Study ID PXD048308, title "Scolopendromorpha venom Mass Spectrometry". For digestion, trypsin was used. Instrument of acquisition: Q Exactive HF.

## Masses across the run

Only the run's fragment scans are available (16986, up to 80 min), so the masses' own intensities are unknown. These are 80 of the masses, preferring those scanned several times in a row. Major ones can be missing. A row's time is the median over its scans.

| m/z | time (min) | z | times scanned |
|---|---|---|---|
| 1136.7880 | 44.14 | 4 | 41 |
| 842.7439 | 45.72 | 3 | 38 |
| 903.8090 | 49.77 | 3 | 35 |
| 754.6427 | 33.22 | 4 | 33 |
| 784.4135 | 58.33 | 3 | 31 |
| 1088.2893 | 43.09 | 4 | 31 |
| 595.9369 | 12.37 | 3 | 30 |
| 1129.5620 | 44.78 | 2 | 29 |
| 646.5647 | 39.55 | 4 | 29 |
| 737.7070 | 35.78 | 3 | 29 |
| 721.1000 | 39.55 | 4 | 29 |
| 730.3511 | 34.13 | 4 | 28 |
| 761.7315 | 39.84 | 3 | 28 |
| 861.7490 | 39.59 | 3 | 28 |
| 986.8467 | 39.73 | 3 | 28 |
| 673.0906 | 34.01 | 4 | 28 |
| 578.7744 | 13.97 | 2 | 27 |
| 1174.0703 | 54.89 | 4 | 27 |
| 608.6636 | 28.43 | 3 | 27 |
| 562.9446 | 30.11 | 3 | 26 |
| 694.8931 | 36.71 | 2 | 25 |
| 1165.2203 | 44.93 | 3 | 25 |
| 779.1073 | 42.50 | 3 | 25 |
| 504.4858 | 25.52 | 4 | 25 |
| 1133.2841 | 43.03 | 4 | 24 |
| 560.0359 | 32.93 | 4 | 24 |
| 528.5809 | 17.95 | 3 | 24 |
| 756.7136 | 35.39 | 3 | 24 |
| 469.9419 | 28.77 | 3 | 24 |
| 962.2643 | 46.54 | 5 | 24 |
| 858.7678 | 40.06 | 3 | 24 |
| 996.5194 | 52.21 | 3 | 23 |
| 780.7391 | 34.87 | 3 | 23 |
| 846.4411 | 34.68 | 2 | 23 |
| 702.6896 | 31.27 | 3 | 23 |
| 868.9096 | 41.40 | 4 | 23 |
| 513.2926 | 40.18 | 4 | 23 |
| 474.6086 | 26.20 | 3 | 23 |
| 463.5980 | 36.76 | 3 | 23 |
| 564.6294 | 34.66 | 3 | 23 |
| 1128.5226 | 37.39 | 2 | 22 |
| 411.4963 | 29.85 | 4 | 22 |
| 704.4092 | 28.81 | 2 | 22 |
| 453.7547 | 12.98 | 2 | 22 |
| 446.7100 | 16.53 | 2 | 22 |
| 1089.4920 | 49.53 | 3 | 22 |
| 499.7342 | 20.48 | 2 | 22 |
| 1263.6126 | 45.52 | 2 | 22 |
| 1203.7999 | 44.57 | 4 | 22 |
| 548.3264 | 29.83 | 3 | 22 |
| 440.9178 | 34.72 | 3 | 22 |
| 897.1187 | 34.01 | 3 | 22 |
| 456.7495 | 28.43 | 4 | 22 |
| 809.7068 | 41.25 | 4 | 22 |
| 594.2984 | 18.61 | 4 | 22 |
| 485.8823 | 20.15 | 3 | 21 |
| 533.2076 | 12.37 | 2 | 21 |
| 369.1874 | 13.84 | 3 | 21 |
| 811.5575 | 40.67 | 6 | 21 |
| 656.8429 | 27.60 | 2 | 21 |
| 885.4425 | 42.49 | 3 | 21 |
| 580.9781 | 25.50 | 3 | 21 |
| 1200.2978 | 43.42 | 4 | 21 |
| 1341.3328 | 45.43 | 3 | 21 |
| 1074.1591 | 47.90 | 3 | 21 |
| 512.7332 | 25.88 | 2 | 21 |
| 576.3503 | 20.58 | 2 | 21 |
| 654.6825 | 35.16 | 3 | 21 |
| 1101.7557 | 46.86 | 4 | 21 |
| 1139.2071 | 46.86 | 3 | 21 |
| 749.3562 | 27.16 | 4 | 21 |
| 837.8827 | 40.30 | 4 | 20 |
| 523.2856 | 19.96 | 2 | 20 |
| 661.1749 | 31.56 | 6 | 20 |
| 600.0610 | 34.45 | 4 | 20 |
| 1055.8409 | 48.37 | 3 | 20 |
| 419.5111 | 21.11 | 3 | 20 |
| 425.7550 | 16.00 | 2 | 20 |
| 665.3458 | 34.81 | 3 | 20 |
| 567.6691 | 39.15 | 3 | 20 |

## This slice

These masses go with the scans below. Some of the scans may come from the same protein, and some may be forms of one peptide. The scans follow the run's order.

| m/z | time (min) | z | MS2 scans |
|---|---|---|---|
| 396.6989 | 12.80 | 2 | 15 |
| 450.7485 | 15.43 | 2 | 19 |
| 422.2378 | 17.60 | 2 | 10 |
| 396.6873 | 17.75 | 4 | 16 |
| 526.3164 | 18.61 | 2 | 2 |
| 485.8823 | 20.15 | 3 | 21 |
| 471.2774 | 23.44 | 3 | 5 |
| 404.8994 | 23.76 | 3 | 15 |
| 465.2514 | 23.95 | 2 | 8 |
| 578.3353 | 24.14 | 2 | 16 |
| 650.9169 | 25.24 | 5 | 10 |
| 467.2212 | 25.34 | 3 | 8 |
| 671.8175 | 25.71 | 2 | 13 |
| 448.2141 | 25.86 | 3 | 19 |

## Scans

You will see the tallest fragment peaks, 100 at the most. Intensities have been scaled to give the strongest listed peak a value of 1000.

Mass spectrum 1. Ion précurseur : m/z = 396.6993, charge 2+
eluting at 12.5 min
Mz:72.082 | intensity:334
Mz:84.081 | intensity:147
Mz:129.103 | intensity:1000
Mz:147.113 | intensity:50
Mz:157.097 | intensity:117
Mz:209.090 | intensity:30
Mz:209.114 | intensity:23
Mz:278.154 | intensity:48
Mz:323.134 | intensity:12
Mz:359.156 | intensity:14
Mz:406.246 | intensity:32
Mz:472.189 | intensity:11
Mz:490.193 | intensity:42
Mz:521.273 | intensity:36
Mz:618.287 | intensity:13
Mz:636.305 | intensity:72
Top candidate: GVDDKMK (0.99)
Protein: Cysteine-rich venom protein (A0A646QDZ6, Hemiscolopendra marginata)
Marked peaks: 72.08 [imm(V)], 84.08 [imm(K-17)], 129.10 [a2], 147.11 [y1], 157.10 [b2], 278.15 [y2], 359.16 [int(DDK)], 406.25 [y3], 490.19 [int(DDKM)], 521.27 [y4], 618.29 [y5-18], 636.31 [y5]

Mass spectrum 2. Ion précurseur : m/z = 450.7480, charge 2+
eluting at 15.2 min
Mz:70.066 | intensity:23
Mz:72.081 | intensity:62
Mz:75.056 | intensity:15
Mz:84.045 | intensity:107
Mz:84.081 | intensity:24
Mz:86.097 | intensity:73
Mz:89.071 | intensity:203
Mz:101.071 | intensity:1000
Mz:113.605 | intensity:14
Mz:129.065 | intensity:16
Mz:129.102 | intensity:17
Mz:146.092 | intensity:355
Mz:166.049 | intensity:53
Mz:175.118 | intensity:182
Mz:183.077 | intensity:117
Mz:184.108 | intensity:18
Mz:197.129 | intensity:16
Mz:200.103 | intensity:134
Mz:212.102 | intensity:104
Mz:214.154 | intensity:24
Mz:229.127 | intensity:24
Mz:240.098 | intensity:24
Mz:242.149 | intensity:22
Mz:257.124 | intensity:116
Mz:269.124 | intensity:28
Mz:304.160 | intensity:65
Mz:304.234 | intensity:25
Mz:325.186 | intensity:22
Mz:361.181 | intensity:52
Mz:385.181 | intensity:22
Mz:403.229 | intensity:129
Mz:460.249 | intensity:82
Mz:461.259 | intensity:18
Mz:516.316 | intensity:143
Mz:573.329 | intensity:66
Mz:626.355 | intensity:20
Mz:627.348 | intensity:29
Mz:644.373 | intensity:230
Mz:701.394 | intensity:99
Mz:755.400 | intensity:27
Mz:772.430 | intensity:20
Top candidate: (cam)-AQQIVER (0.85)
Protein: Cysteine-rich venom protein (A0A646QDZ6, Hemiscolopendra marginata)
Marked peaks: 72.08 [imm(V)], 84.05 [imm(E-18)], 86.10 [imm(L/I)], 101.07 [a1], 129.07 [b1], 175.12 [y1], 214.15 [int(QI-28)], 229.13 [a2], 240.10 [b2-17], 242.15 [int(QI)], 257.12 [b2], 304.16 [y2], 385.18 [b3], 403.23 [y3], 516.32 [y4], 626.36 [y5-18], 627.35 [y5-17], 644.37 [y5], 755.40 [y6-17], 772.43 [y6]

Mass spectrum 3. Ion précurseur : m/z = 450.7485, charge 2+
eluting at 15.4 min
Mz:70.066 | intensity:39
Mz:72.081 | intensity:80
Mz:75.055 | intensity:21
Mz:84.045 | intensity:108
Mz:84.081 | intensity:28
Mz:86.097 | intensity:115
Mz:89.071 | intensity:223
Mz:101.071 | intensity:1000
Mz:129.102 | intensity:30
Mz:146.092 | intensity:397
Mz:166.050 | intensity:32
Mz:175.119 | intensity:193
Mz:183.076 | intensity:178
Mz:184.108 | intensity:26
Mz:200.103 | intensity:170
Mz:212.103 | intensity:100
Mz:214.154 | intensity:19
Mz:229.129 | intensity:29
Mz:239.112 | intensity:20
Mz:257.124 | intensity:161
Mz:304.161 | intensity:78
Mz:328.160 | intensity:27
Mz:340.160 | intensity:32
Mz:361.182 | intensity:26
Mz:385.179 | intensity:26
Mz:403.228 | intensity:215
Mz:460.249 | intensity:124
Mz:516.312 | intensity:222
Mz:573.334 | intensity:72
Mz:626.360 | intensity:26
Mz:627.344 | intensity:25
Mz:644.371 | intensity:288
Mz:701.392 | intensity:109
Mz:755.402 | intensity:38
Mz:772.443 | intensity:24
Same precursor as scan 2 and at about the same time. The peaks in common include that scan's b2, b3, y1, y2, y3, y4 and y5.
Top candidate: (cam)-AQQIVER (0.75)
Protein: Cysteine-rich venom protein (A0A646QDZ6, Hemiscolopendra marginata), if the peptide is right
Marked peaks: 72.08 [imm(V)], 84.05 [imm(E-18)], 86.10 [imm(L/I)], 101.07 [a1], 175.12 [y1], 229.13 [a2], 239.11 [b2-18], 257.12 [b2], 304.16 [y2], 385.18 [b3], 403.23 [y3], 516.31 [y4], 626.36 [y5-18], 627.34 [y5-17], 644.37 [y5], 755.40 [y6-17]

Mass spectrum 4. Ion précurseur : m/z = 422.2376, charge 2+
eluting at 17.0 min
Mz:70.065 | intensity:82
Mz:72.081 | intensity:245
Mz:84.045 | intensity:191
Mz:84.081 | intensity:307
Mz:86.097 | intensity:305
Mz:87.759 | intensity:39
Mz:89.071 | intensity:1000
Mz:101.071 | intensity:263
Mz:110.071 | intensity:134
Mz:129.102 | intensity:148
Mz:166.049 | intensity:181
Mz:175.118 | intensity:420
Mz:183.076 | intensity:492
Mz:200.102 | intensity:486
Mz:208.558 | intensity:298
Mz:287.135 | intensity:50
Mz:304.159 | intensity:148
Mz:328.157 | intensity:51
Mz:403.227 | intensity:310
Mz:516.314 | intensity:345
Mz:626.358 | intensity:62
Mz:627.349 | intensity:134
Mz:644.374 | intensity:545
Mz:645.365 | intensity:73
Against scan 2, the neutral mass is about 57.02 Da lighter. Recurring here: scan 2's y1, y2, y3, y4 and y5. Shifted by that mass: that scan's b2 to 200.10, b3 to 328.16.
Top candidate: AQQIVER (0.99)
Protein: Cysteine-rich venom protein (A0A646QDZ6, Hemiscolopendra marginata)
Marked peaks: 72.08 [imm(V)], 84.05 [imm(E-18)], 86.10 [imm(L/I)], 101.07 [imm(Q)], 175.12 [y1], 183.08 [b2-17], 200.10 [b2], 287.14 [y2-17], 304.16 [y2], 328.16 [b3], 403.23 [y3], 516.31 [y4], 626.36 [y5-18], 627.35 [y5-17], 644.37 [y5]

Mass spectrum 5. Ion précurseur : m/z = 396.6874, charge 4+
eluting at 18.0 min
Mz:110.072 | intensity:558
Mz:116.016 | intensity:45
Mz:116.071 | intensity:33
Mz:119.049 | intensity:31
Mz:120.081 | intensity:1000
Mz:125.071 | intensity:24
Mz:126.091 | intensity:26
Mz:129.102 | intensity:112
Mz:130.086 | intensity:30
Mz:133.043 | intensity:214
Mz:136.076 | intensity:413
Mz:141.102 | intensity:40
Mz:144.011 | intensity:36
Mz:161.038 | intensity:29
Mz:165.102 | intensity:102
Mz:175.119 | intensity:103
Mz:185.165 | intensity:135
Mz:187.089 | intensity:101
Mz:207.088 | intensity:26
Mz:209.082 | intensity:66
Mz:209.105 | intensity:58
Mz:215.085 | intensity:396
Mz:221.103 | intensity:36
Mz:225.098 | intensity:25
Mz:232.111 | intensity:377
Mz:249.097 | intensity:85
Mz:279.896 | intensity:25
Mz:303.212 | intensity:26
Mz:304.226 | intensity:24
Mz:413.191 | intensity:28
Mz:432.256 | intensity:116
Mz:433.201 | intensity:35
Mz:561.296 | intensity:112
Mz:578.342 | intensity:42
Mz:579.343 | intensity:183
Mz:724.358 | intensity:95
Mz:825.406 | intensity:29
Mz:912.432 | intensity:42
Top candidate: C(cam)VFQHSTYEERK (0.99)
Protein: Cysteine-rich venom protein (A0A646QDZ6, Hemiscolopendra marginata)
Marked peaks: 110.07 [imm(H)], 120.08 [imm(F)], 129.10 [y1-18], 130.09 [y1-17], 133.04 [a1], 136.08 [imm(Y)], 207.09 [int(HS-18)], 225.10 [int(HS)], 232.11 [a2], 303.21 [y2], 413.19 [int(FQH)], 432.26 [y3], 561.30 [y4], 724.36 [y5], 825.41 [y6], 912.43 [y7]

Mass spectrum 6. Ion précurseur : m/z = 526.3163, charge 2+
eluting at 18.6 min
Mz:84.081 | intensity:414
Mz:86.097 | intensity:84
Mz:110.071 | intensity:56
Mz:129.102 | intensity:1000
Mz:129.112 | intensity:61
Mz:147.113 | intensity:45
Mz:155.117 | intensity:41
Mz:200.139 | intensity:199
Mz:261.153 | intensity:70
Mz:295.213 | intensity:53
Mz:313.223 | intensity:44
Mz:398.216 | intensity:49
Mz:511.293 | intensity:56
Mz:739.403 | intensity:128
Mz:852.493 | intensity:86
Top candidate: AKLLDLHNK (0.50) / AKILDIHNK (0.50)
The sequence fits with Ile and with Leu.
Protein: Cysteine-rich venom protein (A0A646QDZ6, Hemiscolopendra marginata)
Marked peaks (top candidate): 84.08 [imm(K-17)], 86.10 [imm(L/I)], 110.07 [imm(H)], 129.10 [y1-18], 147.11 [y1], 200.14 [b2], 261.15 [y2], 295.21 [b3-18], 313.22 [b3], 398.22 [y3], 511.29 [y4], 739.40 [y6], 852.49 [y7]

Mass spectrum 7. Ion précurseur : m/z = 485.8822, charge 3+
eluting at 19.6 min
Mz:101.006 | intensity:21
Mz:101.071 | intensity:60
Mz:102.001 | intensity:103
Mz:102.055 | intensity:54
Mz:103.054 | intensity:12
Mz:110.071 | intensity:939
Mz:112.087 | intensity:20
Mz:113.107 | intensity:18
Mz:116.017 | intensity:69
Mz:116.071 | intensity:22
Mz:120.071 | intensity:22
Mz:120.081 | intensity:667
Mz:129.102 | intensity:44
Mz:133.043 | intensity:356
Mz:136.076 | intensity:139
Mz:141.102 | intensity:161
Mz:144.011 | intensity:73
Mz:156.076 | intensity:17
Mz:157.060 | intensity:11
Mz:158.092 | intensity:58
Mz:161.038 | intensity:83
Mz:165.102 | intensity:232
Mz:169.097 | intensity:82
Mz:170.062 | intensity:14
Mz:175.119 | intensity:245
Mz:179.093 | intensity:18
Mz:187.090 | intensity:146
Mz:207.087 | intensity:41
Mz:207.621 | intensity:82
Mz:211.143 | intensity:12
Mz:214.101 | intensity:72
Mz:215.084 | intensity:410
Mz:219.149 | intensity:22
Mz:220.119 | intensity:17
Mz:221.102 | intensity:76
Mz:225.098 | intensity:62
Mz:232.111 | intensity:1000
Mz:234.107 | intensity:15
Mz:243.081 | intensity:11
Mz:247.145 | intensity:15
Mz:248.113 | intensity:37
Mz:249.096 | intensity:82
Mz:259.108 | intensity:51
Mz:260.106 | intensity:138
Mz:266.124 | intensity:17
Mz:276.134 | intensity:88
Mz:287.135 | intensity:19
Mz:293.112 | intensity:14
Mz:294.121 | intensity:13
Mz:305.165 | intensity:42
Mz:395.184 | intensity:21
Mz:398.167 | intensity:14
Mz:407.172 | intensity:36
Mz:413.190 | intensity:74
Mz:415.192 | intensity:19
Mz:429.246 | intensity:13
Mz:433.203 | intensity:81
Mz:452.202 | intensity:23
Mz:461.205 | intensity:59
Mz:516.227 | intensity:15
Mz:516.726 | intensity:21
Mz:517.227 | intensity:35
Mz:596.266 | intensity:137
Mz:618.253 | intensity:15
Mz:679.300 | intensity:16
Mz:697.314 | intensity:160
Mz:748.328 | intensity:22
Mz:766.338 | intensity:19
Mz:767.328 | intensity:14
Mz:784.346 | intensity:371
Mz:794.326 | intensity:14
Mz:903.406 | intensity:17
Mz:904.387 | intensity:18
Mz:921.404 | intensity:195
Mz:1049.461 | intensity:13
Compared with scan 5, the neutral mass is about 128.10 Da lighter. Shifted by that mass: scan 5's y2 to 175.12 (y1 here), y4 to 433.20 (y3 here), y5 to 596.27 (y4 here), y6 to 697.31 (y5 here), y7 to 784.35 (y6 here).
Top candidate: C(cam)VFQHSTYEER (0.99)
Protein: Cysteine-rich venom protein (A0A646QDZ6, Hemiscolopendra marginata)
Marked peaks: 101.07 [imm(Q)], 102.06 [imm(E)], 110.07 [imm(H)], 112.09 [imm(R-17)], 120.08 [imm(F)], 133.04 [a1], 136.08 [imm(Y)], 158.09 [y1-17], 175.12 [y1], 207.09 [int(HS-18)], 219.15 [int(VF-28)], 225.10 [int(HS)], 232.11 [a2], 247.15 [int(VF)], 260.11 [b2], 266.12 [int(QH)], 276.13 [int(FQ)], 287.14 [y2-17], 293.11 [int(YE)], 407.17 [b3], 413.19 [int(FQH)], 415.19 [y3-18], 433.20 [y3], 452.20 [y7-18(2+)], 461.21 [y7(2+)], 516.23 [y8-18(2+)], 516.73 [y8-17(2+)], 517.23 [b4-18], 596.27 [y4], 679.30 [y5-18], 697.31 [y5], 766.34 [y6-18], 784.35 [y6], 921.40 [y7], 1049.46 [y8]

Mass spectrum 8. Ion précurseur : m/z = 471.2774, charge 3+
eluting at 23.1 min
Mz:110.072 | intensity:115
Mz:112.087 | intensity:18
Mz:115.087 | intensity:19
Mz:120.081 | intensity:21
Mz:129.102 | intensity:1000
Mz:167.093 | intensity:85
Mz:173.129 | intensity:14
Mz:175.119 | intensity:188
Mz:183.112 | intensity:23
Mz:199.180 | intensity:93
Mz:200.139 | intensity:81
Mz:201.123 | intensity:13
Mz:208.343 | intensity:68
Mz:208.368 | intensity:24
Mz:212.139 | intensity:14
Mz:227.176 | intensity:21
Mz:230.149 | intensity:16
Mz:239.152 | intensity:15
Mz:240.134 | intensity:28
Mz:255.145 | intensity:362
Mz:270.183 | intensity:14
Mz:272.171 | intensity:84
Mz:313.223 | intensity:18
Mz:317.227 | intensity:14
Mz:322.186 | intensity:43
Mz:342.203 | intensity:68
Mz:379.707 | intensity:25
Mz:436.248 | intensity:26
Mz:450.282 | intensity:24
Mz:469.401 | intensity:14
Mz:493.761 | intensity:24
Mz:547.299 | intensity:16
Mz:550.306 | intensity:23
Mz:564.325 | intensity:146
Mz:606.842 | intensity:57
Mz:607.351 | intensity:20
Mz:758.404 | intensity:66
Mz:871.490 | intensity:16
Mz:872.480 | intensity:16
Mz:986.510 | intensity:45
Top candidate: AKLLDLH(cam)NKFR (0.45) / AKILDIH(cam)NKFR (0.45)
The sequence fits with Ile and with Leu.
Protein: Cysteine-rich venom protein (A0A646QDZ6, Hemiscolopendra marginata)
Marked peaks (top candidate): 110.07 [imm(H)], 112.09 [imm(R-17)], 120.08 [imm(F)], 175.12 [y1], 183.11 [b2-17], 200.14 [b2], 313.22 [b3], 322.19 [y2], 342.20 [int(LLD)], 379.71 [y5(2+)], 436.25 [y6(2+)], 450.28 [y3], 493.76 [y7(2+)], 547.30 [y4-17], 550.31 [y8(2+)], 564.33 [y4], 606.84 [y9(2+)], 758.40 [y5], 871.49 [y6], 986.51 [y7]

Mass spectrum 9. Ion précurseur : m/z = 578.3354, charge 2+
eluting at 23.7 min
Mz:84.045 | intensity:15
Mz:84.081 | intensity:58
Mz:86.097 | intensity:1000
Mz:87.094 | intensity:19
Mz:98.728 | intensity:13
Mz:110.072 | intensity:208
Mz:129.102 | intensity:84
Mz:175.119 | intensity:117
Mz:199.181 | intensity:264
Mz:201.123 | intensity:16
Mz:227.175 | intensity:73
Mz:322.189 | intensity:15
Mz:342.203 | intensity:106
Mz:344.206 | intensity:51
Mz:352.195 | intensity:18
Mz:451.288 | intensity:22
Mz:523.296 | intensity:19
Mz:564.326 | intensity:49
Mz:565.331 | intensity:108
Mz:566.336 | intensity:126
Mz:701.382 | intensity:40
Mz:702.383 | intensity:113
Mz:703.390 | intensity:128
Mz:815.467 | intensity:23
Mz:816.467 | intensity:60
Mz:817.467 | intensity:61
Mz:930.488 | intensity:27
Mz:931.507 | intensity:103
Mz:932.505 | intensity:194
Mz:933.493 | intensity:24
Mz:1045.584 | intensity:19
Top candidate: LLDLHNKFR (0.50) / ILDIHNKFR (0.50)
The sequence fits with Ile and with Leu.
Protein: Cysteine-rich venom protein (A0A646QDZ6, Hemiscolopendra marginata)
Marked peaks (top candidate): 84.08 [imm(K-17)], 86.10 [imm(L/I)], 110.07 [imm(H)], 175.12 [y1], 199.18 [a2], 227.18 [b2], 322.19 [y2], 342.20 [b3], 564.33 [y4], 701.38 [y5], 816.47 [b7-18], 817.47 [b7-17]

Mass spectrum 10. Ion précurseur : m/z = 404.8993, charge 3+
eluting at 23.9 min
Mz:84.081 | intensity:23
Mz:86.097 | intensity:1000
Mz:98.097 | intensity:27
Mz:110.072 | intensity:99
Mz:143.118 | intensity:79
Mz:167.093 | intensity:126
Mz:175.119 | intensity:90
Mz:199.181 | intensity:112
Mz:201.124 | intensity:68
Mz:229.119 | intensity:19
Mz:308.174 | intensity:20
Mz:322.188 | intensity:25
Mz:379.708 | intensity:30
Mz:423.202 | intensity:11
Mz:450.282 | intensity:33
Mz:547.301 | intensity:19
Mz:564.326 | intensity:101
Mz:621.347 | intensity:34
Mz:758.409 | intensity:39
Top candidate: LLDLH(cam)NKFR (0.35) / ILDIH(cam)NKFR (0.35)
The sequence fits with Ile and with Leu.
Protein: Cysteine-rich venom protein (A0A646QDZ6, Hemiscolopendra marginata), if the peptide is right
Marked peaks (top candidate): 84.08 [imm(K-17)], 86.10 [imm(L/I)], 110.07 [imm(H)], 175.12 [y1], 199.18 [a2], 201.12 [int(LD-28)], 229.12 [int(LD)], 308.17 [int(LH(cam))], 322.19 [y2], 379.71 [y5(2+)], 423.20 [int(DLH(cam))], 450.28 [y3], 547.30 [y4-17], 564.33 [y4], 758.41 [y5]

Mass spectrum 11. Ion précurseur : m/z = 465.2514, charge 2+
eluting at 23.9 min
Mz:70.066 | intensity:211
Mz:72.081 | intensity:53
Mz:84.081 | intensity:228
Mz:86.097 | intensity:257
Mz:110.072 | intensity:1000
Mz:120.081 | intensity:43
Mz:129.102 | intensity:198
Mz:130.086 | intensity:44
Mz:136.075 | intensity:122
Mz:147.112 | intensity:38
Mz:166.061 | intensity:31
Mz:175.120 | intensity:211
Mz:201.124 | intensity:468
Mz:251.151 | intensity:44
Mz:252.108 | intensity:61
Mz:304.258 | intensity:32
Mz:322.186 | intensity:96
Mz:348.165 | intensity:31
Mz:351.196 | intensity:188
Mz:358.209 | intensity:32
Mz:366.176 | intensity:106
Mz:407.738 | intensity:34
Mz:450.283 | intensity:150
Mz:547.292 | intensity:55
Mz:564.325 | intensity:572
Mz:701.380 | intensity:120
Top candidate: DLHNKFR (0.50) / DIHNKFR (0.50)
The sequence fits with Ile and with Leu.
Protein: Cysteine-rich venom protein (A0A646QDZ6, Hemiscolopendra marginata)
Marked peaks (top candidate): 84.08 [imm(K-17)], 86.10 [imm(L/I)], 110.07 [imm(H)], 120.08 [imm(F)], 175.12 [y1], 201.12 [a2], 251.15 [int(LH)], 252.11 [int(HN)], 322.19 [y2], 348.17 [b3-18], 351.20 [y5(2+)], 366.18 [b3], 407.74 [y6(2+)], 450.28 [y3], 564.33 [y4], 701.38 [y5]

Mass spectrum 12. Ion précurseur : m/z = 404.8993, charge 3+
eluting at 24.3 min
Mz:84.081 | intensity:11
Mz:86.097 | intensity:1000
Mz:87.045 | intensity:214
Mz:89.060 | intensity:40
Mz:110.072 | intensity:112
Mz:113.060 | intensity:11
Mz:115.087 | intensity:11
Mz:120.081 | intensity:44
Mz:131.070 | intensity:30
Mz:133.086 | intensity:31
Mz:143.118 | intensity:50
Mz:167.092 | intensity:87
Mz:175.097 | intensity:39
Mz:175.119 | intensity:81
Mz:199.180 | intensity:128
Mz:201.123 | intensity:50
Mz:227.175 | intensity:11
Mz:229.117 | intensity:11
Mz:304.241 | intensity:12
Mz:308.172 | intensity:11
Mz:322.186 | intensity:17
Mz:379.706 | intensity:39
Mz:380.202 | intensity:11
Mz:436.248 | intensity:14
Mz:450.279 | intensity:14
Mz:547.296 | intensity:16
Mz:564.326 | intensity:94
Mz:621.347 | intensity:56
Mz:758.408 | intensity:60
Top candidate: LLDLH(cam)NKFR (0.35) / ILDIH(cam)NKFR (0.35)
The sequence fits with Ile and with Leu.
Protein: Cysteine-rich venom protein (A0A646QDZ6, Hemiscolopendra marginata), if the peptide is right
Marked peaks (top candidate): 84.08 [imm(K-17)], 86.10 [imm(L/I)], 110.07 [imm(H)], 120.08 [imm(F)], 175.12 [y1], 199.18 [a2], 201.12 [int(LD-28)], 227.18 [b2], 229.12 [int(LD)], 308.17 [int(LH(cam))], 322.19 [y2], 379.71 [y5(2+)], 436.25 [y6(2+)], 450.28 [y3], 547.30 [y4-17], 564.33 [y4], 758.41 [y5]

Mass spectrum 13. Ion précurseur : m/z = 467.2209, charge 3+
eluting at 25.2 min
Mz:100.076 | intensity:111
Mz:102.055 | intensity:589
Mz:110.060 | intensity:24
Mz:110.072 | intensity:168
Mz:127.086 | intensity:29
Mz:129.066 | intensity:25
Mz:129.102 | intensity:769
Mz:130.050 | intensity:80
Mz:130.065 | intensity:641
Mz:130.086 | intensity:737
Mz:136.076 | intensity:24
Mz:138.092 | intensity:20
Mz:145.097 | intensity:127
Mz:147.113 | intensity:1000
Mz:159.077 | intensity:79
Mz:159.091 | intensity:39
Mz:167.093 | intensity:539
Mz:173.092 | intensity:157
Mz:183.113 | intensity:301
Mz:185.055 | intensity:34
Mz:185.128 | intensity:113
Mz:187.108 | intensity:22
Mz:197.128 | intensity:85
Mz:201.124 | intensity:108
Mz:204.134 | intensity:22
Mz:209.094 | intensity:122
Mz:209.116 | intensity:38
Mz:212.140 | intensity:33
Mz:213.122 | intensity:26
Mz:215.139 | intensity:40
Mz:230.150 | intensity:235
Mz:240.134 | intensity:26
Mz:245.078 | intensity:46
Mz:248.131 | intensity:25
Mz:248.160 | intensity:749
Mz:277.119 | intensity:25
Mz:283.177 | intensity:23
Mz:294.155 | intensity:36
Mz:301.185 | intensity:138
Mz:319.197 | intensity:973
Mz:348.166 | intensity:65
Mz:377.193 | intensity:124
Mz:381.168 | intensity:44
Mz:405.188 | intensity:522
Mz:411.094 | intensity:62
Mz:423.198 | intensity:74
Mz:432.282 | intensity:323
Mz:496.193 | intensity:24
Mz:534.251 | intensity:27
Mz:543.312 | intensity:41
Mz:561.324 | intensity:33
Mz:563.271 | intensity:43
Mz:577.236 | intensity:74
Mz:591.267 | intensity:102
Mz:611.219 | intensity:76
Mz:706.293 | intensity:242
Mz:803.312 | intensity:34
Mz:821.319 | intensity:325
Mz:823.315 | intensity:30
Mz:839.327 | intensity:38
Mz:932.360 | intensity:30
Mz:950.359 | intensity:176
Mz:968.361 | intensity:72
Top candidate: EVH(cam)WDDEIATK (0.45) / (cam)-EVHWDDEIATK (0.25)
Positional isomers that this scan does not fully resolve.
Protein: Cysteine-rich venom protein (A0A646QDZ6, Hemiscolopendra marginata), if the peptide is right
Marked peaks (top candidate): 102.06 [a1], 110.07 [imm(H)], 129.10 [y1-18], 130.09 [y1-17], 145.10 [int(AT-28)], 147.11 [y1], 159.09 [imm(W)], 173.09 [int(AT)], 185.13 [int(IA)], 201.12 [a2], 230.15 [y2-18], 245.08 [int(DE)], 248.16 [y2], 294.16 [int(VH(cam))], 301.19 [y3-18], 319.20 [y3], 381.17 [int(H(cam)W)], 405.19 [b3-18], 423.20 [b3], 432.28 [y4], 496.19 [int(H(cam)WD)], 543.31 [y5-18], 561.32 [y5], 591.27 [b4-18], 611.22 [int(H(cam)WDD)], 706.29 [b5-18], 821.32 [b6-18], 839.33 [b6], 950.36 [b7-18]

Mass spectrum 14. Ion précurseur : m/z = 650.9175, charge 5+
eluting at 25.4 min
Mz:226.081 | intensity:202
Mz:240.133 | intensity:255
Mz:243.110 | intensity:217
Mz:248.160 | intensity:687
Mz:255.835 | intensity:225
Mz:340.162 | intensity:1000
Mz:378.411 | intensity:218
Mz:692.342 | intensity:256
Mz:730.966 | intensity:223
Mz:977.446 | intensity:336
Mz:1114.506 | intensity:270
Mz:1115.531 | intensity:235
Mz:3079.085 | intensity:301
Top candidate: QKVANGQQPNQPSASNMKEVHWDDEIATK (0.60)
Protein: Cysteine-rich venom protein (A0A646QDZ6, Hemiscolopendra marginata), if the peptide is right
Marked peaks: 240.13 [b2-17], 243.11 [int(ANG)], 248.16 [y2], 340.16 [int(QPN)], 977.45 [y8], 1114.51 [y9]

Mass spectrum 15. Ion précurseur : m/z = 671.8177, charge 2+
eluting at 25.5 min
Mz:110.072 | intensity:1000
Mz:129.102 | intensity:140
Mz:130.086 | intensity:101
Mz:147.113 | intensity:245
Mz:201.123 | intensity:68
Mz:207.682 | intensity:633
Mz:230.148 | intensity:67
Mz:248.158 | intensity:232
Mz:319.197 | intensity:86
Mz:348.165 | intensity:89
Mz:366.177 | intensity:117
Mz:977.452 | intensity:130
Top candidate: EVHWDDEIATK (0.90)
Protein: Cysteine-rich venom protein (A0A646QDZ6, Hemiscolopendra marginata)
Marked peaks: 110.07 [imm(H)], 129.10 [y1-18], 130.09 [y1-17], 147.11 [y1], 201.12 [a2], 230.15 [y2-18], 248.16 [y2], 319.20 [y3], 348.17 [b3-18], 366.18 [b3], 977.45 [y8]

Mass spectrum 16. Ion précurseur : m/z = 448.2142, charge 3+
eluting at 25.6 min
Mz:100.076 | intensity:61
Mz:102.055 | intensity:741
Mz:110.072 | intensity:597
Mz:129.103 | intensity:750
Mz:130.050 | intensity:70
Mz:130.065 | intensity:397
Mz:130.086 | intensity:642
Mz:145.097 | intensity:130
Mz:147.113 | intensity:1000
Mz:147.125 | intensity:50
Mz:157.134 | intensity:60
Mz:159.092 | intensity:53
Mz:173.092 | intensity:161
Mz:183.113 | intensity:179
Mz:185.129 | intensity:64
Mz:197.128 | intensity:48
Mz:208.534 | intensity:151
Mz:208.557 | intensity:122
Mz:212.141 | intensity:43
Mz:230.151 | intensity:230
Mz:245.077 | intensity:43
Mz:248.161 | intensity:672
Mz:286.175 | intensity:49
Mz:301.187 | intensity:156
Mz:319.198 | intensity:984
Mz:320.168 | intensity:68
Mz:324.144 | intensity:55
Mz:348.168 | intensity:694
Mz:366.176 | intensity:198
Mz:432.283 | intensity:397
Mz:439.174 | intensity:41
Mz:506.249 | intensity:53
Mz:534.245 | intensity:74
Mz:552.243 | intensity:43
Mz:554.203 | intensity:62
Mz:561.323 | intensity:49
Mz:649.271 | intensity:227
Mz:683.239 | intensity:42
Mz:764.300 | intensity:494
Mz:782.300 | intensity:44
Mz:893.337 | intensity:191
Same neutral mass as scan 15, in a different charge state and at about the same time. The peaks in common include that scan's b3, y1, y2 and y3.
Top candidate: EVHWDDEIATK (0.99)
Protein: Cysteine-rich venom protein (A0A646QDZ6, Hemiscolopendra marginata)
Marked peaks: 102.06 [a1], 110.07 [imm(H)], 129.10 [y1-18], 130.09 [y1-17], 145.10 [int(AT-28)], 147.11 [y1], 157.13 [int(IA-28)], 159.09 [imm(W)], 173.09 [int(AT)], 185.13 [int(IA)], 230.15 [y2-18], 245.08 [int(DE)], 248.16 [y2], 286.18 [int(IAT)], 301.19 [y3-18], 319.20 [y3], 324.14 [int(HW)], 348.17 [b3-18], 366.18 [b3], 432.28 [y4], 439.17 [int(HWD)], 534.25 [b4-18], 554.20 [int(HWDD)], 561.32 [y5], 649.27 [b5-18], 764.30 [b6-18], 782.30 [b6], 893.34 [b7-18]

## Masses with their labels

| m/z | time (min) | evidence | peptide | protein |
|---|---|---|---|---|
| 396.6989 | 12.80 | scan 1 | GVDDKMK | Cysteine-rich venom protein (A0A646QDZ6) |
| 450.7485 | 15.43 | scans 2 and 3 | (cam)-AQQIVER | Cysteine-rich venom protein (A0A646QDZ6) |
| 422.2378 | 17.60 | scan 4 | AQQIVER | Cysteine-rich venom protein (A0A646QDZ6) |
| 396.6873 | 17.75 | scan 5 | C(cam)VFQHSTYEERK | Cysteine-rich venom protein (A0A646QDZ6) |
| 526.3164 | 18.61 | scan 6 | AKLLDLHNK (I or L uncertain) | Cysteine-rich venom protein (A0A646QDZ6) |
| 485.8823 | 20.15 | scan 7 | C(cam)VFQHSTYEER | Cysteine-rich venom protein (A0A646QDZ6) |
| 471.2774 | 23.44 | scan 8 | AKLLDLH(cam)NKFR (I or L uncertain) | Cysteine-rich venom protein (A0A646QDZ6) |
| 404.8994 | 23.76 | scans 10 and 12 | LLDLH(cam)NKFR (only a guess) | Cysteine-rich venom protein (A0A646QDZ6), if the peptide is right |
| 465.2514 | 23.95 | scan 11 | DLHNKFR (I or L uncertain) | Cysteine-rich venom protein (A0A646QDZ6) |
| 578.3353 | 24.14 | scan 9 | LLDLHNKFR (I or L uncertain) | Cysteine-rich venom protein (A0A646QDZ6) |
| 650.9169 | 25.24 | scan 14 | QKVANGQQPNQPSASNMKEVHWDDEIATK (uncertain) | Cysteine-rich venom protein (A0A646QDZ6), if the peptide is right |
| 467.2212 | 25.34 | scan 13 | EVH(cam)WDDEIATK (only a guess) | Cysteine-rich venom protein (A0A646QDZ6), if the peptide is right |
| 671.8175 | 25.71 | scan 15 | EVHWDDEIATK | Cysteine-rich venom protein (A0A646QDZ6) |
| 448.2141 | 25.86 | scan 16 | EVHWDDEIATK | Cysteine-rich venom protein (A0A646QDZ6) |

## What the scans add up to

- Scans 1, 2, 4, 5, 6, 7, 8, 9, 11, 15 and 16: 9 peptides of Cysteine-rich venom protein (A0A646QDZ6, Hemiscolopendra marginata). These scans cover residues 30-47 and 66-95 of its 212 residues. Scans 3, 10, 12, 13 and 14 may belong here too.